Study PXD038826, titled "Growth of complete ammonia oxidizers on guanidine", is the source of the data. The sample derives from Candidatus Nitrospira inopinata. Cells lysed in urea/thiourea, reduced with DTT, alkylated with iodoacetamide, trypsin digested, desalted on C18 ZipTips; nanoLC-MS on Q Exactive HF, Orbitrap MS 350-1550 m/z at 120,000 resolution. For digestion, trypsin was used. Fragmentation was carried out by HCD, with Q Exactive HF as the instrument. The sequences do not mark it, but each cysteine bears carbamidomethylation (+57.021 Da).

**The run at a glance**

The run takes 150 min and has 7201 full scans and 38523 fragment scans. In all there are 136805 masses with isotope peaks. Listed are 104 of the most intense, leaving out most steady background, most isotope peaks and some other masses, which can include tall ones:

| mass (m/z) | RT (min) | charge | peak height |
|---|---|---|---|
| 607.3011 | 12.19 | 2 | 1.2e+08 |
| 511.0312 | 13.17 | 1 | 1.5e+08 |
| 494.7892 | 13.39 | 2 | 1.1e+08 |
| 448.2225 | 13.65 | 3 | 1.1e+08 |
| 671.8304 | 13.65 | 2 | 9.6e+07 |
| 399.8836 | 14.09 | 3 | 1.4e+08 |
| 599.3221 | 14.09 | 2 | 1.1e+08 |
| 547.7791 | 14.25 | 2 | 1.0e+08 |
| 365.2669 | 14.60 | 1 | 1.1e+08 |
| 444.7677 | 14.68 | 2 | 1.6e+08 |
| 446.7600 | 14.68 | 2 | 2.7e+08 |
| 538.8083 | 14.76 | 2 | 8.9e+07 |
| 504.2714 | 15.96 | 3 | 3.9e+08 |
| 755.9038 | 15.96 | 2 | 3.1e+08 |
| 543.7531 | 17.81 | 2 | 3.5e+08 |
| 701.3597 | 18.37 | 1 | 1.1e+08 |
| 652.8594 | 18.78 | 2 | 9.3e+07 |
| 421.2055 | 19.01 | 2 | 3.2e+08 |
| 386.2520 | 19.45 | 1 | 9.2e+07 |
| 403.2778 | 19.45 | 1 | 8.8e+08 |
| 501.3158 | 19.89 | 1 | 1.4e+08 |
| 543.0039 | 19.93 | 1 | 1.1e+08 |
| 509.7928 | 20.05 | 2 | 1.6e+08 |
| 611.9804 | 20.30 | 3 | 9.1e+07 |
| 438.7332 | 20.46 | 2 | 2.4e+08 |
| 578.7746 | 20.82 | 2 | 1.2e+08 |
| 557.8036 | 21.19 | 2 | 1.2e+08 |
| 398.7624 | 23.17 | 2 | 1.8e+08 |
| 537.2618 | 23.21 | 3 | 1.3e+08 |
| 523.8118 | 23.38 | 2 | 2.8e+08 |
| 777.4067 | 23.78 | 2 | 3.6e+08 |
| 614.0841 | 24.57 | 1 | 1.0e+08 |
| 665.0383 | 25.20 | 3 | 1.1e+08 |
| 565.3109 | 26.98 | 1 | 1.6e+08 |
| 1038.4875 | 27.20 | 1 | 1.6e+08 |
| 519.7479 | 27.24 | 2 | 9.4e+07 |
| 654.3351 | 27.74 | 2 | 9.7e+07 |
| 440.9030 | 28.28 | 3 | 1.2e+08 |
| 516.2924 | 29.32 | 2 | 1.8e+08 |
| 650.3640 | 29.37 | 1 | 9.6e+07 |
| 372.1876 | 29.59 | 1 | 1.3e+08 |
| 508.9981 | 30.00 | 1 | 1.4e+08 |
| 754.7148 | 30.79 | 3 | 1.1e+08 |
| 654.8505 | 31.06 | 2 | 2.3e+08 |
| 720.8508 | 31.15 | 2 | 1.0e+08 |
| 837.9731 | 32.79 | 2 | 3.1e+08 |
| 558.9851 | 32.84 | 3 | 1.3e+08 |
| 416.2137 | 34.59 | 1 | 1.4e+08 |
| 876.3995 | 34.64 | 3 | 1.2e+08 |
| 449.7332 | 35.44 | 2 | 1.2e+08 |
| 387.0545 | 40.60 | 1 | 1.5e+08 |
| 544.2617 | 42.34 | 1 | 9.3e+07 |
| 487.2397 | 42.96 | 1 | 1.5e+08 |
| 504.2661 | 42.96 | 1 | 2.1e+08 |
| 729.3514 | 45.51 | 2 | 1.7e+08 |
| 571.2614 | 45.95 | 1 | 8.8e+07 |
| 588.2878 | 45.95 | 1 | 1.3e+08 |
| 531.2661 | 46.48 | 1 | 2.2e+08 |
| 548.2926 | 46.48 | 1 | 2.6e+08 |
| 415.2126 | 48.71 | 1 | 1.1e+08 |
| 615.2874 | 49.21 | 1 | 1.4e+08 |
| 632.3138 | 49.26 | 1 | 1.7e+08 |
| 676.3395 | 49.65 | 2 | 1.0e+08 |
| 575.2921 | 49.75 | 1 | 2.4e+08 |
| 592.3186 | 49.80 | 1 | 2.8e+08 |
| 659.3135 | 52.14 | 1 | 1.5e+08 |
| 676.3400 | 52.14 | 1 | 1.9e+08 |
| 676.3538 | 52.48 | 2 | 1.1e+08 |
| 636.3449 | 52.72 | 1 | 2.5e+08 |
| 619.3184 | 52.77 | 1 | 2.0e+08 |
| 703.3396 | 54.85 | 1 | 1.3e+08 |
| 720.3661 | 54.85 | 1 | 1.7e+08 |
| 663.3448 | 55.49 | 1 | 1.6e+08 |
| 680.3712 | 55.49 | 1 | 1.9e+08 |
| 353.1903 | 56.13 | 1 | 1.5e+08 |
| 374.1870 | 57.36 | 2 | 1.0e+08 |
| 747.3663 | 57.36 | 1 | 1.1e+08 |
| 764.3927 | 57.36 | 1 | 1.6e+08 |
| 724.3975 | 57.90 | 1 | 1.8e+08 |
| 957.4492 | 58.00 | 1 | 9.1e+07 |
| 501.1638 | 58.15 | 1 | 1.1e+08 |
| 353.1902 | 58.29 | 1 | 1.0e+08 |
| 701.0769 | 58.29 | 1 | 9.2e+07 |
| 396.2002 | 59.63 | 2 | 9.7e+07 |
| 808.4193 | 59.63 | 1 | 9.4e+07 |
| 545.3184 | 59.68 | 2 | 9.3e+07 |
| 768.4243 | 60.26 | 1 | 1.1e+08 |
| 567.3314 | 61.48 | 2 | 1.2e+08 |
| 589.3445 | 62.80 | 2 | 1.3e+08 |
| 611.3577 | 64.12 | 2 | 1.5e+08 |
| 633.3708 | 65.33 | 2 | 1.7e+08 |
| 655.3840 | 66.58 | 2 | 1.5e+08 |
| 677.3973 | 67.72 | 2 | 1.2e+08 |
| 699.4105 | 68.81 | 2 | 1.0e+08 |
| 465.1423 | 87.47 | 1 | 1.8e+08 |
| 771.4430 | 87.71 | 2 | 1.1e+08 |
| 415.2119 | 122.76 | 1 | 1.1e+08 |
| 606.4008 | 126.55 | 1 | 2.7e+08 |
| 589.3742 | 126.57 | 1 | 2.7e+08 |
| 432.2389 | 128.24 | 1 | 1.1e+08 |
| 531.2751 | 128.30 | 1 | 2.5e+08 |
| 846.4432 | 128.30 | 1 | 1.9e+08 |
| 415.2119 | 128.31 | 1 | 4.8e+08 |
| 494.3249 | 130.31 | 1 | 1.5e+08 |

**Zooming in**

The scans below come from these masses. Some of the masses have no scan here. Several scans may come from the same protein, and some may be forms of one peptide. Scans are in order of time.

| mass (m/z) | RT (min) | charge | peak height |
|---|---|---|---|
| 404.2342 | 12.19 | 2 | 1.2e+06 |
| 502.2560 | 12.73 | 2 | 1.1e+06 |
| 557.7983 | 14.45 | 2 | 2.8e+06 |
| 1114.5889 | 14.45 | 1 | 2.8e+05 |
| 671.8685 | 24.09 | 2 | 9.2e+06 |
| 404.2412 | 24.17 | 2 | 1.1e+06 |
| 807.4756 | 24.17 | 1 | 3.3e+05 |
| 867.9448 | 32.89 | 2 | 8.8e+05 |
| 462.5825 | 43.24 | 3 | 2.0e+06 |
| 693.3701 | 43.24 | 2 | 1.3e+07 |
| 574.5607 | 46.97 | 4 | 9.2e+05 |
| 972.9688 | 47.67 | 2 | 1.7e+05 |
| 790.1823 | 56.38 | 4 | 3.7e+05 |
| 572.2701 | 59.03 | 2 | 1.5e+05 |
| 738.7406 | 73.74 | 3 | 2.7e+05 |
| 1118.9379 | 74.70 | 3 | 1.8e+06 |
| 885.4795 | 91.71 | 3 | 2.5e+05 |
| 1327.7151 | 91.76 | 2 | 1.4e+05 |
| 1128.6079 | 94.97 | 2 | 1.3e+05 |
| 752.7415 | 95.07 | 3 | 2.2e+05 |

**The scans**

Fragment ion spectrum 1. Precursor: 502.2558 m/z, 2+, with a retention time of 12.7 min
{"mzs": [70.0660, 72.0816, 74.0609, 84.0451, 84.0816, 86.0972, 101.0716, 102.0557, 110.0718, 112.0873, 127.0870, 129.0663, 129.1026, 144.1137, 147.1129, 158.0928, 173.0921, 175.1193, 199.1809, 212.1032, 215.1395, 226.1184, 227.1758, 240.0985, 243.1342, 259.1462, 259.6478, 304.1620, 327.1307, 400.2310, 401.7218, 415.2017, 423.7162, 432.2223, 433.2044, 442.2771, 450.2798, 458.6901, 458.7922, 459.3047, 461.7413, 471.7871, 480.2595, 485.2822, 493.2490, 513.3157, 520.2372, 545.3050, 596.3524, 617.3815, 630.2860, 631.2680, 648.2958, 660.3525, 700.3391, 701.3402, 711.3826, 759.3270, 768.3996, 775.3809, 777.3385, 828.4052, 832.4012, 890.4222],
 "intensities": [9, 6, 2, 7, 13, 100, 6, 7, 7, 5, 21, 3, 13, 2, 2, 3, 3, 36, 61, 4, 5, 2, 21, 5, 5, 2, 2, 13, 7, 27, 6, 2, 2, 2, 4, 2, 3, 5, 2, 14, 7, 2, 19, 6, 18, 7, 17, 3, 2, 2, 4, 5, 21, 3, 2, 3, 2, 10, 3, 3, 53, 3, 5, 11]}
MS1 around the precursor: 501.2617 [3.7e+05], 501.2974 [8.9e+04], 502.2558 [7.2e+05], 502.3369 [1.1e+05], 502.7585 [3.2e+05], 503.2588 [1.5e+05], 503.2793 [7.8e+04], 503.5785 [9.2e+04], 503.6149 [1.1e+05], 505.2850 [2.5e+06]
Explained peaks: y1 +R = 175.1193; y2 +E = 304.1620; y3 +E = 433.2044; y4 +S = 520.2372; y5 +Q = 648.2958; y6 +E = 777.3385; y7 +L = 890.4222; b2 +LL = 227.1758; y1-17 = 158.0928; y5-18 = 630.2860; y5-17 = 631.2680; y6-18 = 759.3270; a2 = 199.1809; prec-18(2+) = 493.2490; internal-LE-28 = 215.1395; internal-LE = 243.1342; imm. E-18 = 84.0451; imm. L/I = 86.0972; imm. Q = 101.0716; imm. E = 102.0557; imm. R-17 = 112.0873
Proposed peptides:
1. LLEQSEER: firm, 99%
Source protein: N5-carboxyaminoimidazole ribonucleotide synthase (purK, A0A0S4KST8, Candidatus Nitrospira)

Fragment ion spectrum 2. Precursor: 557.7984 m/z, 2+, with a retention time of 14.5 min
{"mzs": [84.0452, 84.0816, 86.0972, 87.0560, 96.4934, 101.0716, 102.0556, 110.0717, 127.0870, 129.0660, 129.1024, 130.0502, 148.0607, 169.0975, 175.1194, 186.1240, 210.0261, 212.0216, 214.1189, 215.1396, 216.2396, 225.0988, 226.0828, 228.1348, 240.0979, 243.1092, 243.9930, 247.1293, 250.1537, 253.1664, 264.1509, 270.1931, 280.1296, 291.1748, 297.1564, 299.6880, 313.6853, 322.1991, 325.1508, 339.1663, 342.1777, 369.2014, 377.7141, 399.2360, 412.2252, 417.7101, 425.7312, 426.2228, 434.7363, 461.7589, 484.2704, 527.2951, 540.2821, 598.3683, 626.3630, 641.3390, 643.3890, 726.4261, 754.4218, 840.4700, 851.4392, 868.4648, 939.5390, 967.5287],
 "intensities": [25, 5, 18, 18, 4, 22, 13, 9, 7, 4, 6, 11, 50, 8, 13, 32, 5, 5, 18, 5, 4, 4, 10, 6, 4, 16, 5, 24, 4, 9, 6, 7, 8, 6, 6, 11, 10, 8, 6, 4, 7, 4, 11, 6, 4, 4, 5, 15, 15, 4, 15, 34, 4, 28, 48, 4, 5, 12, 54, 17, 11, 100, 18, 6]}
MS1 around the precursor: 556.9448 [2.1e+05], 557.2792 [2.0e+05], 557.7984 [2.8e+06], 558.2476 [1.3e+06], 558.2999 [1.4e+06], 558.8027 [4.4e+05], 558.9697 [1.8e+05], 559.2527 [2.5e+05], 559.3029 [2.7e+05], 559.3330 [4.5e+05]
Explained peaks: y1 +E = 148.0607; y2 +V = 247.1293; b2 +LR = 270.1931; b3 +E = 399.2360; b4 +Q = 527.2951; b4(2+) = 264.1509; b5 +V = 626.3630; b5(2+) = 313.6853; b6 +Q = 754.4218; b6(2+) = 377.7141; b7 +N = 868.4648; b7(2+) = 434.7363; b8 +V = 967.5287; b8(2+) = 484.2704; y1-18 = 130.0502; b2-17 = 253.1664; b6-17(2+) = 369.2014; b7-17 = 851.4392; b7-18(2+) = 425.7312; b7-17(2+) = 426.2228; a5 = 598.3683; a6 = 726.4261; a7 = 840.4700; a8 = 939.5390; internal-NV-28 = 186.1240; internal-NV = 214.1189; internal-QV = 228.1348; internal-QN = 243.1092; internal-VQN = 342.1777; imm. E-18 = 84.0452; imm. L/I = 86.0972; imm. N = 87.0560; imm. Q = 101.0716; imm. E = 102.0556
Proposed peptides:
1. LREQVQNVE: firm, 99%
Source protein: Stress-induced protein (NITINOP_2785, A0A0S4KWK2, Candidatus Nitrospira)

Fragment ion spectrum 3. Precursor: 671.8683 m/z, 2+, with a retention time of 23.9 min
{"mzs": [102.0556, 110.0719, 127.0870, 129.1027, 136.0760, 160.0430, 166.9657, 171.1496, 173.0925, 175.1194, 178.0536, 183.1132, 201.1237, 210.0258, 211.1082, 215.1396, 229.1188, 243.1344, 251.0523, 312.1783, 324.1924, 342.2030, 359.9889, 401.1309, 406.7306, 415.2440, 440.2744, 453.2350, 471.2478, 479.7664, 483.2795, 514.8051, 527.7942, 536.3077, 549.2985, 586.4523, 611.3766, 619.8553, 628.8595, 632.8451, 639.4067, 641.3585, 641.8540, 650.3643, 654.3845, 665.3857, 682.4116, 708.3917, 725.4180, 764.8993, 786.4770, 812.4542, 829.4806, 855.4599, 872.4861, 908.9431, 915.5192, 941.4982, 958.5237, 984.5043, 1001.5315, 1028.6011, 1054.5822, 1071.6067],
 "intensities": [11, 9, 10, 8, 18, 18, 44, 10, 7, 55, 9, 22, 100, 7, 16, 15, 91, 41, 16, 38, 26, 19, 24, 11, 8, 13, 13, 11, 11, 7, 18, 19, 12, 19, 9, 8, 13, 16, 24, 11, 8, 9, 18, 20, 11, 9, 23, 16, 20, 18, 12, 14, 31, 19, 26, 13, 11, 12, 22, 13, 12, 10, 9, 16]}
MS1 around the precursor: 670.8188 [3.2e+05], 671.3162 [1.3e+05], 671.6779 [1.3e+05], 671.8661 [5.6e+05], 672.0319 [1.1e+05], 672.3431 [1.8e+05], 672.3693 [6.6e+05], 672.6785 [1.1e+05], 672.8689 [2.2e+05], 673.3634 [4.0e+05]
Explained peaks: y1 +R = 175.1194; y6 = 872.4861; y7 +E = 1001.5315; b2 +LD = 229.1188; b3 +L = 342.2030; b4 +E = 471.2478; b8 = 1054.5822; b8(2+) = 527.7942; y6-17 = 855.4599; y7-17 = 984.5043; y8-17(2+) = 549.2985; b2-18 = 211.1082; b3-18 = 324.1924; b4-18 = 453.2350; a2 = 201.1237; imm. E = 102.0556
Proposed peptides:
1. LDLEQWIRNR: tentative, 60%
Source protein: DNA binding domain-containing protein (NITINOP_2767, A0A0S4KZ67, Candidatus Nitrospira), if the peptide is right

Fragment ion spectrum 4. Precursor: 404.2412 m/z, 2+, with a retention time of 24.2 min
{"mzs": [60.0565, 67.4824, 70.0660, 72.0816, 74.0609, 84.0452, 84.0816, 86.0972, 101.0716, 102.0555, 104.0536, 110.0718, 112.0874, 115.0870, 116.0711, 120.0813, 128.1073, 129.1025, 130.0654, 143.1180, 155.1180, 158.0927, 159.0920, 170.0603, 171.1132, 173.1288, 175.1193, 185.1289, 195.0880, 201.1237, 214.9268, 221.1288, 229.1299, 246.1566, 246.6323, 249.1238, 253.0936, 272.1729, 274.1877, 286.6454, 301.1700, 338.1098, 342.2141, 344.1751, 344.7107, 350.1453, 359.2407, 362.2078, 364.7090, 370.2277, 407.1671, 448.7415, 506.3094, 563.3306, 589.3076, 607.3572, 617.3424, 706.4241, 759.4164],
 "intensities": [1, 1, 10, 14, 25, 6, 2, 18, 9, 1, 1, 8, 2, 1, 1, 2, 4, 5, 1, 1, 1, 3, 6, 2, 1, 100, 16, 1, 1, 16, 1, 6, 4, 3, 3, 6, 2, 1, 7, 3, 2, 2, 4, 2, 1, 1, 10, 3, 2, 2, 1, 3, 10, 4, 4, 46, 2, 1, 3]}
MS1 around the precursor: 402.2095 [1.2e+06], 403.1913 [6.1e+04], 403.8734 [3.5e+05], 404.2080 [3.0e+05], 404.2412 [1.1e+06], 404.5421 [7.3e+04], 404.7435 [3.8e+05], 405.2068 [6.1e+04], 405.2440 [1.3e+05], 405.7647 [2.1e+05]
Explained peaks: y1 +R = 175.1193; y2 +A = 246.1566; y3 +L = 359.2407; y4 +F = 506.3094; y5 +T = 607.3572; y6 +V = 706.4241; b2 +TV = 201.1237; y1-17 = 158.0927; y2-17 = 229.1299; y3-17 = 342.2141; y6-18(2+) = 344.7107; a1 = 74.0609; a2 = 173.1288; internal-LA = 185.1289; internal-TF-28 = 221.1288; internal-TF = 249.1238; internal-TFL = 362.2078; imm. V = 72.0816; imm. L/I = 86.0972; imm. R-17 = 112.0874; imm. F = 120.0813
Proposed peptides:
1. TVTFLAR: firm, 99%
Source protein: N5-carboxyaminoimidazole ribonucleotide synthase (purK, A0A0S4KST8, Candidatus Nitrospira)

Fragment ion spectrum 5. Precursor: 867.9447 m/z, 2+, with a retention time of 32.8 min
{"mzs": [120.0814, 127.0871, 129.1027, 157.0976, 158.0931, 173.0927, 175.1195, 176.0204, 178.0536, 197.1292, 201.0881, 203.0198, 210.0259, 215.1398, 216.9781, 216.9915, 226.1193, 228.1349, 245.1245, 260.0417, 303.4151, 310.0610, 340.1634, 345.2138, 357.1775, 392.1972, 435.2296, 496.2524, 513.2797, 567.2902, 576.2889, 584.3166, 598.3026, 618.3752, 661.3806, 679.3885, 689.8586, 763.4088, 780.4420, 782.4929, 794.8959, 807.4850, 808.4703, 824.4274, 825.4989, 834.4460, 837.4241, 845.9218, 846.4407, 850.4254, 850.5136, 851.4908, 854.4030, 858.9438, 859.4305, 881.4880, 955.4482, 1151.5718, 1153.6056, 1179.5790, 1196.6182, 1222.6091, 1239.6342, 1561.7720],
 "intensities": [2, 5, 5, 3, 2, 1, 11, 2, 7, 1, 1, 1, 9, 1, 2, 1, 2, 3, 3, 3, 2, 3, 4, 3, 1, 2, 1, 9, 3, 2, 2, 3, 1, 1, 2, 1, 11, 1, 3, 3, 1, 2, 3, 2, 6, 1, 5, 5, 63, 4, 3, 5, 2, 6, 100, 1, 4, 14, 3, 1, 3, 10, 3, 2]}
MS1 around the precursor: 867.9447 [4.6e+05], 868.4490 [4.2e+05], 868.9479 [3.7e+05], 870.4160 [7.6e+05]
Explained peaks: y1 +R = 175.1195; y4 +SFS = 496.2524; y7 +TQE = 854.4030; y8 +T = 955.4482; y10 +PV = 1151.5718; y10(2+) = 576.2889; y11 +A = 1222.6091; y12(2+) +R = 689.8586; b1 +[+43.0058]-I = 157.0976; b2 +A = 228.1349; b3 +E = 357.1775; b4 +R = 513.2797; b5 +A = 584.3166; b7 +PV = 780.4420; b8 +T = 881.4880; b11 +TQE = 1239.6342; y1-17 = 158.0931; y2-17 = 245.1245; y3-17 = 392.1972; y14-17 = 1561.7720; b5-17 = 567.2902; b7-17 = 763.4088; a1 = 129.1027; prec-18(2+) = 858.9438; prec-17(2+) = 859.4305; internal-AE-28 = 173.0927; internal-PV = 197.1292; internal-AE = 201.0881; imm. F = 120.0814
Proposed peptides:
1. [+43.0058]-IAERAPVTTQESFSR: good, 85%
Source protein: Stress-induced protein (NITINOP_2785, A0A0S4KWK2, Candidatus Nitrospira)

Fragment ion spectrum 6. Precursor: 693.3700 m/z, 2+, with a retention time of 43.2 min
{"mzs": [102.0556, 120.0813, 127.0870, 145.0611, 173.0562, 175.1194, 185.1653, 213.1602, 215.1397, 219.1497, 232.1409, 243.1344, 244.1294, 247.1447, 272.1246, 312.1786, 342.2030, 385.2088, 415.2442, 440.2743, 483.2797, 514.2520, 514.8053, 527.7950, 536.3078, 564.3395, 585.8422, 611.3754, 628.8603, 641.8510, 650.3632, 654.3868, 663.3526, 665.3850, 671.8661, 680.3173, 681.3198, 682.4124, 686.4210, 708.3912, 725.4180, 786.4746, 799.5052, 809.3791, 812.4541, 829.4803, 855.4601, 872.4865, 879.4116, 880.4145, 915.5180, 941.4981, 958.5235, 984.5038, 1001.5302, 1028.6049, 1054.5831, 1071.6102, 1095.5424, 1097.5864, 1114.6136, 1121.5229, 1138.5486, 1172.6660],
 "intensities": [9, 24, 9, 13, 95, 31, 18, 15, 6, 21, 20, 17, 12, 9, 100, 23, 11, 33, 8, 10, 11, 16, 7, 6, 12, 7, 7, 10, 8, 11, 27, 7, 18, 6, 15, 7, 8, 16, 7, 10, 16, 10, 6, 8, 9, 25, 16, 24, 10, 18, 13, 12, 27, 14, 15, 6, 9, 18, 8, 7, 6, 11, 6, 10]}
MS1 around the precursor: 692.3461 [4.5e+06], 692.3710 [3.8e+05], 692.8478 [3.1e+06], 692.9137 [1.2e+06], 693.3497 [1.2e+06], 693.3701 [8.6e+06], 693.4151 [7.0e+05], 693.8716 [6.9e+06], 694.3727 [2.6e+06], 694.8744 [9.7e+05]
Explained peaks: y1 +R = 175.1194; y6 = 872.4865; y7 +E = 1001.5302; y8 +L = 1114.6136; b2 +[+43.0058]-LD = 272.1246; b3 +L = 385.2088; b4 +E = 514.2520; y6-17 = 855.4601; y7-17 = 984.5038; a2 = 244.1294; imm. E = 102.0556
Proposed peptides:
1. [+43.0058]-LDLEQWIRNR: good, 85%
Source protein: DNA binding domain-containing protein (NITINOP_2767, A0A0S4KZ67, Candidatus Nitrospira)

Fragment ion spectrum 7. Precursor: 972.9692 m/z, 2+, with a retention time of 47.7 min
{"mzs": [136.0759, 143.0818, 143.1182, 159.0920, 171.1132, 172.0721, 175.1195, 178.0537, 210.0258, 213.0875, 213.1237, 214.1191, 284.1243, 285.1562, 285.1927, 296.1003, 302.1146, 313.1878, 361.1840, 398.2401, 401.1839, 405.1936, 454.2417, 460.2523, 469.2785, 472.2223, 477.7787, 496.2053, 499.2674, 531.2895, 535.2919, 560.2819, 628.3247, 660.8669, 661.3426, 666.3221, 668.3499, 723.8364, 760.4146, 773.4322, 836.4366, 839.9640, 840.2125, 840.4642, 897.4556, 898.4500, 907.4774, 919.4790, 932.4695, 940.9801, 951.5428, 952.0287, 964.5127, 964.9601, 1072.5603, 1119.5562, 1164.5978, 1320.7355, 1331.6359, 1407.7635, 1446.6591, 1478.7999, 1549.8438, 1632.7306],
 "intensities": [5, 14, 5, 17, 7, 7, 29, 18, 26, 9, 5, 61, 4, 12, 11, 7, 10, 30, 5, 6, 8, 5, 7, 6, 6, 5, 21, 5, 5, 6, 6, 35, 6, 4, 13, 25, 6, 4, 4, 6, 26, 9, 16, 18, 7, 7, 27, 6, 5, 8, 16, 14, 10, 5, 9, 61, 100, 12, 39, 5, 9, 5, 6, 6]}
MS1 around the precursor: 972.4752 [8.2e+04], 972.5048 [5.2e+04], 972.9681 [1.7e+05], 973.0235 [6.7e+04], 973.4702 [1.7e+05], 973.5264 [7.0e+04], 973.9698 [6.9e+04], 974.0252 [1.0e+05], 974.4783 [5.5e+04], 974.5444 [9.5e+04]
Explained peaks: y1 +R = 175.1195; y3 +AD = 361.1840; y4 +V = 460.2523; y5 +A = 531.2895; y6 +H = 668.3499; y8 +PA = 836.4366; y9 +A = 907.4774; y9(2+) = 454.2417; y11 +PD = 1119.5562; y11(2+) = 560.2819; y13 +PD = 1331.6359; y13(2+) = 666.3221; y14 +D = 1446.6591; y14(2+) = 723.8364; y15 +W = 1632.7306; b1 +[+43.0058]-V = 143.0818; b2 +A = 214.1191; b3 +V = 313.1878; b4 +W = 499.2674; a3 = 285.1927; internal-AV-28 = 143.1182; internal-AV = 171.1132; internal-DP = 213.0875; internal-PDA = 284.1243; internal-WD = 302.1146; internal-VWD = 401.1839; internal-AVWD = 472.2223; internal-PDPDA = 496.2053; imm. W = 159.0920
Proposed peptides:
1. [+43.0058]-VAVWDPDPDAPAHAVADR: good, 85%
Source protein: N5-carboxyaminoimidazole ribonucleotide synthase (purK, A0A0S4KST8, Candidatus Nitrospira)

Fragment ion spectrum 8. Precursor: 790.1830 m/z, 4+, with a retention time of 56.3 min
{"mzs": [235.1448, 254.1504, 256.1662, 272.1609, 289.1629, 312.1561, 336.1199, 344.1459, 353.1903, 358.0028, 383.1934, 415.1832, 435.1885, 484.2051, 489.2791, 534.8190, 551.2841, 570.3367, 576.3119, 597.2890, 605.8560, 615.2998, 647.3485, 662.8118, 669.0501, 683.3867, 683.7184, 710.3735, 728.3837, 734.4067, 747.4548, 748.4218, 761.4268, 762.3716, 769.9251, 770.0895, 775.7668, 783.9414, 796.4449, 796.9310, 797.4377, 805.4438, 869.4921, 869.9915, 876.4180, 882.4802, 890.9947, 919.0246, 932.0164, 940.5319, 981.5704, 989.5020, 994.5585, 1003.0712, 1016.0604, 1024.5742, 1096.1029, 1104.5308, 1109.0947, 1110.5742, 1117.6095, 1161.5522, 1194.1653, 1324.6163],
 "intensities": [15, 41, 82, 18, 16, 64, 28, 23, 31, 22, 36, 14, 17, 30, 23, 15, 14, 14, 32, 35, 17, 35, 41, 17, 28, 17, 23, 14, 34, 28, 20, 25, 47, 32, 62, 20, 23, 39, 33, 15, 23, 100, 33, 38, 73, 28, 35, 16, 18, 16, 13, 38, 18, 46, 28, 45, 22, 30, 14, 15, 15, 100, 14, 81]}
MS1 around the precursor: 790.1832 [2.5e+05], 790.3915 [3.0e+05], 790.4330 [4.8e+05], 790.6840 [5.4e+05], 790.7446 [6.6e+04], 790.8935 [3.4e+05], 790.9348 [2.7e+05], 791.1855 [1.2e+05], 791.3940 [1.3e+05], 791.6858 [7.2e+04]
Explained peaks: none
Proposed peptides: unknown

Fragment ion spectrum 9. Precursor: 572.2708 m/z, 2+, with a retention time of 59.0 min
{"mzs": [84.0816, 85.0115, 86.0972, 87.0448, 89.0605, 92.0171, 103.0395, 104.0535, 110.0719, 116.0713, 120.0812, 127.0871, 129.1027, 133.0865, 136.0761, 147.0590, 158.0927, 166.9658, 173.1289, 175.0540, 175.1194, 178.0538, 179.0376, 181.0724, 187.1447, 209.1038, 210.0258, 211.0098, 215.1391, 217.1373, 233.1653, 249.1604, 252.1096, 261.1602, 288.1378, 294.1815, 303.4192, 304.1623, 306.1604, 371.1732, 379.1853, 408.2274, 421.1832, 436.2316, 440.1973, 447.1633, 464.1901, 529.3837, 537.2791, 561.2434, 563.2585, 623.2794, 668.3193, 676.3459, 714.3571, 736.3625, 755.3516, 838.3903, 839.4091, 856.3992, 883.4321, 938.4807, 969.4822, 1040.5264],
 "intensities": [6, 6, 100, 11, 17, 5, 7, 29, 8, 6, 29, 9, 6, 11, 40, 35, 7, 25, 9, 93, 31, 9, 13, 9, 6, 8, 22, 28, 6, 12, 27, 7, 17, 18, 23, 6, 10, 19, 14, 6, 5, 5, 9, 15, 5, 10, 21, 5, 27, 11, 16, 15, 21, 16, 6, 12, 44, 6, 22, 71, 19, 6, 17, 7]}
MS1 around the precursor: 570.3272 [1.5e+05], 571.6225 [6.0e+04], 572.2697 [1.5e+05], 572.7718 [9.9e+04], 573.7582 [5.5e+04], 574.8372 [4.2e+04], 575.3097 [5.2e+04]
Explained peaks: y1 +R = 175.1194; y4 +GFG = 436.2316; y5 +T = 537.2791; y6 +M = 668.3193; y7 +S = 755.3516; y8 +T = 856.3992; y9 +I = 969.4822; b1 +[+43.0058]-M = 175.0540; b2 +I = 288.1378; y1-17 = 158.0927; y8-18 = 838.3903; b3-18 = 371.1732; a1 = 147.0590; prec-18(2+) = 563.2585; internal-IT-28 = 187.1447; internal-IT = 215.1391; imm. L/I = 86.0972; imm. M = 104.0535; imm. F = 120.0812
Proposed peptides:
1. [+43.0058]-MITSMTGFGR: good, 85%
Source protein: Stress-induced protein (NITINOP_2785, A0A0S4KWK2, Candidatus Nitrospira)

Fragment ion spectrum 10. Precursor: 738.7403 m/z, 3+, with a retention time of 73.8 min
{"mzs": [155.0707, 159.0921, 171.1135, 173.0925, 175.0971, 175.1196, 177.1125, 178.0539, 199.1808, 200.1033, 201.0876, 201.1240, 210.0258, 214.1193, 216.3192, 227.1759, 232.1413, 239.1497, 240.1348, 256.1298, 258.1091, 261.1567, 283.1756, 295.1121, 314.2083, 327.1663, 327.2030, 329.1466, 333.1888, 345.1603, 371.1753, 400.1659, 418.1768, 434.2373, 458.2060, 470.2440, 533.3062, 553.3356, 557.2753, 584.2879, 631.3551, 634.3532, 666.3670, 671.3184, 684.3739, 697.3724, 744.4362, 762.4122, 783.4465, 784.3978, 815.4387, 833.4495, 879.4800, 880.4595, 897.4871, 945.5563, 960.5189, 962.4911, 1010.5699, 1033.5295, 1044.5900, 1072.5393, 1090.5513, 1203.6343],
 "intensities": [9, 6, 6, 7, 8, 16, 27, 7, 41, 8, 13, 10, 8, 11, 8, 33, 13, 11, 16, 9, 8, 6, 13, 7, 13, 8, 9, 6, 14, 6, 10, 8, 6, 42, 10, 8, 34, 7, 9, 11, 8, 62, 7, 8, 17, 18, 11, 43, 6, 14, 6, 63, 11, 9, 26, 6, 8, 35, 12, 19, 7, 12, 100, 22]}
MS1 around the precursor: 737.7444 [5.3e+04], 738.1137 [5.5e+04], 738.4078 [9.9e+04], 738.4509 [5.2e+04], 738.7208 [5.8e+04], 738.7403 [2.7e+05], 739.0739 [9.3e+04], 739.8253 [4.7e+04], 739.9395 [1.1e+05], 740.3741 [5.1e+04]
Explained peaks: y1 +R = 175.1196; y2 +G = 232.1413; y3 +T = 333.1888; y4 +T = 434.2373; y5 +V = 533.3062; y6 +T = 634.3532; y7 +Q = 762.4122; y8 +A = 833.4495; y9 +E = 962.4911; y10 +A = 1033.5295; y11 +G = 1090.5513; y12 +L = 1203.6343; b2 +LL = 227.1759; b3 +S = 314.2083; b6 +PAA = 553.3356; b7 +M = 684.3739; b8 +V = 783.4465; b9 +N = 897.4871; b10 +L = 1010.5699; y8-18 = 815.4387; y11-18 = 1072.5393; b7-18 = 666.3670; b9-18 = 879.4800; b9-17 = 880.4595; a2 = 199.1808; internal-LG = 171.1135; internal-AE-28 = 173.0925; internal-AQ = 200.1033; internal-AE = 201.0876; internal-LS = 201.1240; internal-VN = 214.1193; internal-PAA = 240.1348; internal-SPA = 256.1298; internal-GAE = 258.1091; internal-SPAA = 327.1663; internal-VNL = 327.2030; internal-EAQ = 329.1466; internal-MVN = 345.1603; internal-PAAM = 371.1753; internal-PAAMV = 470.2440; internal-PAAMVN = 584.2879
Proposed peptides:
1. LLSPAAMVNLLGAEAQTVTTGR picked at isotope +1: firm, 99%
Source protein: N5-carboxyaminoimidazole ribonucleotide synthase (purK, A0A0S4KST8, Candidatus Nitrospira)

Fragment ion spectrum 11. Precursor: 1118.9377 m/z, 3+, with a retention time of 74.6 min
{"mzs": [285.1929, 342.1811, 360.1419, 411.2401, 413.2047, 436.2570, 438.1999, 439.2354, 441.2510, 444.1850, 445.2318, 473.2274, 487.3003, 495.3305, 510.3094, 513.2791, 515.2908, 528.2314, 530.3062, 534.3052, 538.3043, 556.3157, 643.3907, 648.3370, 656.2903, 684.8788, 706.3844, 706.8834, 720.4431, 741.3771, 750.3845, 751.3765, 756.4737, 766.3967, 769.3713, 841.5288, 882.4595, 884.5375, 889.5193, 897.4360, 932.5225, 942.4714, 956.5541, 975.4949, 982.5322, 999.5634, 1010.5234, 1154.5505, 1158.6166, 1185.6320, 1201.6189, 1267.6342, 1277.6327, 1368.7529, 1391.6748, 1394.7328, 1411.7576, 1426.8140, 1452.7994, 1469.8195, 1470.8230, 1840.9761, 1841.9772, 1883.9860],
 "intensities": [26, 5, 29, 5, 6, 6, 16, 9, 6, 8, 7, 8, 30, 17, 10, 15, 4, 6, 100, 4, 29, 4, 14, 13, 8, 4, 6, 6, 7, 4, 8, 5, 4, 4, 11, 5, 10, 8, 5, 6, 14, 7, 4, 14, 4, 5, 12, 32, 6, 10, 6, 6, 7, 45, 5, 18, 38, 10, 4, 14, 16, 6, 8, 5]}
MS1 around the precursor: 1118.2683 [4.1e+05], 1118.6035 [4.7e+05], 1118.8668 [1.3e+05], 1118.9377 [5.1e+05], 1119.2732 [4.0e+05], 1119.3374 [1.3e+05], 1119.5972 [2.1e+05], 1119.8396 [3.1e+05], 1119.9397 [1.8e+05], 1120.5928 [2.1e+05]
Explained peaks: none
Proposed peptides: no reliable match

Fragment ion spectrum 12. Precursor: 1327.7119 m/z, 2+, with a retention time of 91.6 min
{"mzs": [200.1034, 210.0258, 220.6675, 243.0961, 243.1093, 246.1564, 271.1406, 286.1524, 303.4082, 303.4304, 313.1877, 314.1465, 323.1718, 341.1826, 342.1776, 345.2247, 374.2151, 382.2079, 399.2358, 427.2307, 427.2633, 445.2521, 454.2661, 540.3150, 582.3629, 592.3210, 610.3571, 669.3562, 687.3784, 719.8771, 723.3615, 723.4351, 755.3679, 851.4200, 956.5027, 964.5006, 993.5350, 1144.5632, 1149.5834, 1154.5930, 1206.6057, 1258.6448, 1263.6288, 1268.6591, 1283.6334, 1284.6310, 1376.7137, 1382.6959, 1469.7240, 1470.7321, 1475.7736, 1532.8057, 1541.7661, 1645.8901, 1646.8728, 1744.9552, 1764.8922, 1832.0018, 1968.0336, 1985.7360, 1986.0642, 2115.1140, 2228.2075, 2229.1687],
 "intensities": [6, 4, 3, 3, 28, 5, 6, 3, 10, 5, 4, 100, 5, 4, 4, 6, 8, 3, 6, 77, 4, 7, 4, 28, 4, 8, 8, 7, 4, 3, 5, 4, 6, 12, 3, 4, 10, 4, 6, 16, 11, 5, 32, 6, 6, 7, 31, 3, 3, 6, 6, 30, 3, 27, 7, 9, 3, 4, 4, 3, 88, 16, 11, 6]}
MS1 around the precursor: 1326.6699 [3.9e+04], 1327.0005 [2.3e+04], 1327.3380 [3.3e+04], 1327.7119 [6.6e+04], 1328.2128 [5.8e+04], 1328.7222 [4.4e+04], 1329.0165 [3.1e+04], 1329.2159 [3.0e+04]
Explained peaks: y2 +AR = 246.1564; y4 +GA = 374.2151; y5 +A = 445.2521; y6 +F = 592.3210; y7 +M = 723.3615; y9 +GA = 851.4200; y10 +L = 964.5006; y12 +GQ = 1149.5834; y13 +G = 1206.6057; y14 +G = 1263.6288; y15 +L = 1376.7137; y16 +V = 1475.7736; y17 +G = 1532.8057; y18 +L = 1645.8901; y19 +V = 1744.9552; y20 +S = 1832.0018; y22 +PG = 1986.0642; y22(2+) = 993.5350; y23 +E = 2115.1140; y24 +L = 2228.2075; b2 +[+43.0058]-AQ = 243.1093; b3 +A = 314.1465; b4 +I = 427.2307; b5 +L = 540.3150; b6 +E = 669.3562; a3 = 286.1524; a4 = 399.2358; internal-QA = 200.1034; internal-AGAA = 271.1406; internal-QAI = 313.1877; internal-PGSV = 341.1826; internal-PGSVL = 454.2661
Proposed peptides:
1. [+43.0058]-AQAILEPGSVLGVLGGGQLGAMFAGAAR: good, 90%
Source protein: N5-carboxyaminoimidazole ribonucleotide synthase (purK, A0A0S4KST8, Candidatus Nitrospira)

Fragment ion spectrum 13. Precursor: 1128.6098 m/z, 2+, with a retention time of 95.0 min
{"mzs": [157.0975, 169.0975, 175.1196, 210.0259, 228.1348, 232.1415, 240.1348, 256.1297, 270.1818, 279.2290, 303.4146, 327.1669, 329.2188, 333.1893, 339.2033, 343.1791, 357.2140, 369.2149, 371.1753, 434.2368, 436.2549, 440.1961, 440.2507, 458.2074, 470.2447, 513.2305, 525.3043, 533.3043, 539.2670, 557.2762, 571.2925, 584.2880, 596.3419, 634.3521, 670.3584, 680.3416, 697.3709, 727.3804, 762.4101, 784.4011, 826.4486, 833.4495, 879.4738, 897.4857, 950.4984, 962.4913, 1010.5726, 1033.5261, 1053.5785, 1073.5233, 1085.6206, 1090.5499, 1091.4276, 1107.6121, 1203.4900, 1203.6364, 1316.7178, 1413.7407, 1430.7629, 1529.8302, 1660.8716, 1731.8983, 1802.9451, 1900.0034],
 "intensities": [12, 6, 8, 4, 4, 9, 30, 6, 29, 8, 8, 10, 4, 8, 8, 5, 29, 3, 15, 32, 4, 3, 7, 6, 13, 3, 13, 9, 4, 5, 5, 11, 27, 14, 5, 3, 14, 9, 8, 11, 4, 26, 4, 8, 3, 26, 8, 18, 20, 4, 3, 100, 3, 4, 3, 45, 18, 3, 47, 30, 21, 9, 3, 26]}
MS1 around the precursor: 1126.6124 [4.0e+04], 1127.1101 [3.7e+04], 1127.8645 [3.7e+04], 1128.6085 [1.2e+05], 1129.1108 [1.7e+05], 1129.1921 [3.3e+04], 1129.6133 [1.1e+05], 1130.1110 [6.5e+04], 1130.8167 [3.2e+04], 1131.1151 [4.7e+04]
Explained peaks: y1 +R = 175.1196; y2 +G = 232.1415; y3 +T = 333.1893; y4 +T = 434.2368; y5 +V = 533.3043; y6 +T = 634.3521; y7 +Q = 762.4101; y8 +A = 833.4495; y9 +E = 962.4913; y10 +A = 1033.5261; y11 +G = 1090.5499; y12 +L = 1203.6364; y13 +L = 1316.7178; y14 +N = 1430.7629; y15 +V = 1529.8302; y16 +M = 1660.8716; y17 +A = 1731.8983; y18 +A = 1802.9451; y19 +P = 1900.0034; y19(2+) = 950.4984; b1 +[+43.0058]-L = 157.0975; b2 +L = 270.1818; b3 +S = 357.2140; b5 +PA = 525.3043; b6 +A = 596.3419; b7 +M = 727.3804; b8 +V = 826.4486; b10 +NL = 1053.5785; y11-17 = 1073.5233; y14-17 = 1413.7407; b3-18 = 339.2033; b4-18 = 436.2549; a3 = 329.2188; internal-PA = 169.0975; internal-NL = 228.1348; internal-PAA = 240.1348; internal-SPA = 256.1297; internal-SPAA = 327.1669; internal-LSPA = 369.2149; internal-PAAM = 371.1753; internal-PAAMV = 470.2447; internal-PAAMVN = 584.2880
Proposed peptides:
1. [+43.0058]-LLSPAAMVNLLGAEAQTVTTGR: good, 90%
Source protein: N5-carboxyaminoimidazole ribonucleotide synthase (purK, A0A0S4KST8, Candidatus Nitrospira)

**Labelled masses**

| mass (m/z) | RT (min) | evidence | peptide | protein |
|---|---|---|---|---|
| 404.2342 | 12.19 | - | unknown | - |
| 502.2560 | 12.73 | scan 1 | LLEQSEER | purK |
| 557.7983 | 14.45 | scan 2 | LREQVQNVE | Stress-induced protein (A0A0S4KWK2) |
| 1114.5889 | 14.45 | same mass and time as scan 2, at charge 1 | LREQVQNVE | Stress-induced protein (A0A0S4KWK2) |
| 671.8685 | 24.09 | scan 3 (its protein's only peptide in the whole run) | LDLEQWIRNR (uncertain) | DNA binding domain-containing protein (A0A0S4KZ67), if the peptide is right (rests on one peptide) |
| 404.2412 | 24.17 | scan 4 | TVTFLAR | purK |
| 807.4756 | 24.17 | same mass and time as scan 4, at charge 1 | TVTFLAR | purK |
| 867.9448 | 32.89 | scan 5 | [+43.0058]-IAERAPVTTQESFSR | Stress-induced protein (A0A0S4KWK2) |
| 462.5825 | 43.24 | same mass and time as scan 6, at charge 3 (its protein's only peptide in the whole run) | [+43.0058]-LDLEQWIRNR | DNA binding domain-containing protein (A0A0S4KZ67) (rests on one peptide) |
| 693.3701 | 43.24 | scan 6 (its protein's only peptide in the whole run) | [+43.0058]-LDLEQWIRNR | DNA binding domain-containing protein (A0A0S4KZ67) (rests on one peptide) |
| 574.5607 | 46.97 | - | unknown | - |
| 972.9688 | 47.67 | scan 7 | [+43.0058]-VAVWDPDPDAPAHAVADR | purK |
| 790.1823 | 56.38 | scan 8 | unknown | - |
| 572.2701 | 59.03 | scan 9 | [+43.0058]-MITSMTGFGR | Stress-induced protein (A0A0S4KWK2) |
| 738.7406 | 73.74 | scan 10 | LLSPAAMVNLLGAEAQTVTTGR picked at isotope +1 | purK |
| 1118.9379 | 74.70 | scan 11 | unknown | - |
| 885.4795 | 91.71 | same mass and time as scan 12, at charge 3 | [+43.0058]-AQAILEPGSVLGVLGGGQLGAMFAGAAR | purK |
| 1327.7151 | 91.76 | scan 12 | [+43.0058]-AQAILEPGSVLGVLGGGQLGAMFAGAAR | purK |
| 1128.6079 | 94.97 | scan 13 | [+43.0058]-LLSPAAMVNLLGAEAQTVTTGR | purK |
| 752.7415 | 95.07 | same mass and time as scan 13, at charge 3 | [+43.0058]-LLSPAAMVNLLGAEAQTVTTGR | purK |

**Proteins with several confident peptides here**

- Scans 1, 4, 7, 10, 12 and 13: 5 peptides of N5-carboxyaminoimidazole ribonucleotide synthase (purK, A0A0S4KST8, Candidatus Nitrospira). These scans cover residues 2-29, 35-52, 240-246, 311-332 and 382-389 of its 397 residues.
- Scans 2, 5 and 9: 3 peptides of Stress-induced protein (NITINOP_2785, A0A0S4KWK2, Candidatus Nitrospira). These scans cover residues 1-10, 173-187 and 284-292 of its 292 residues.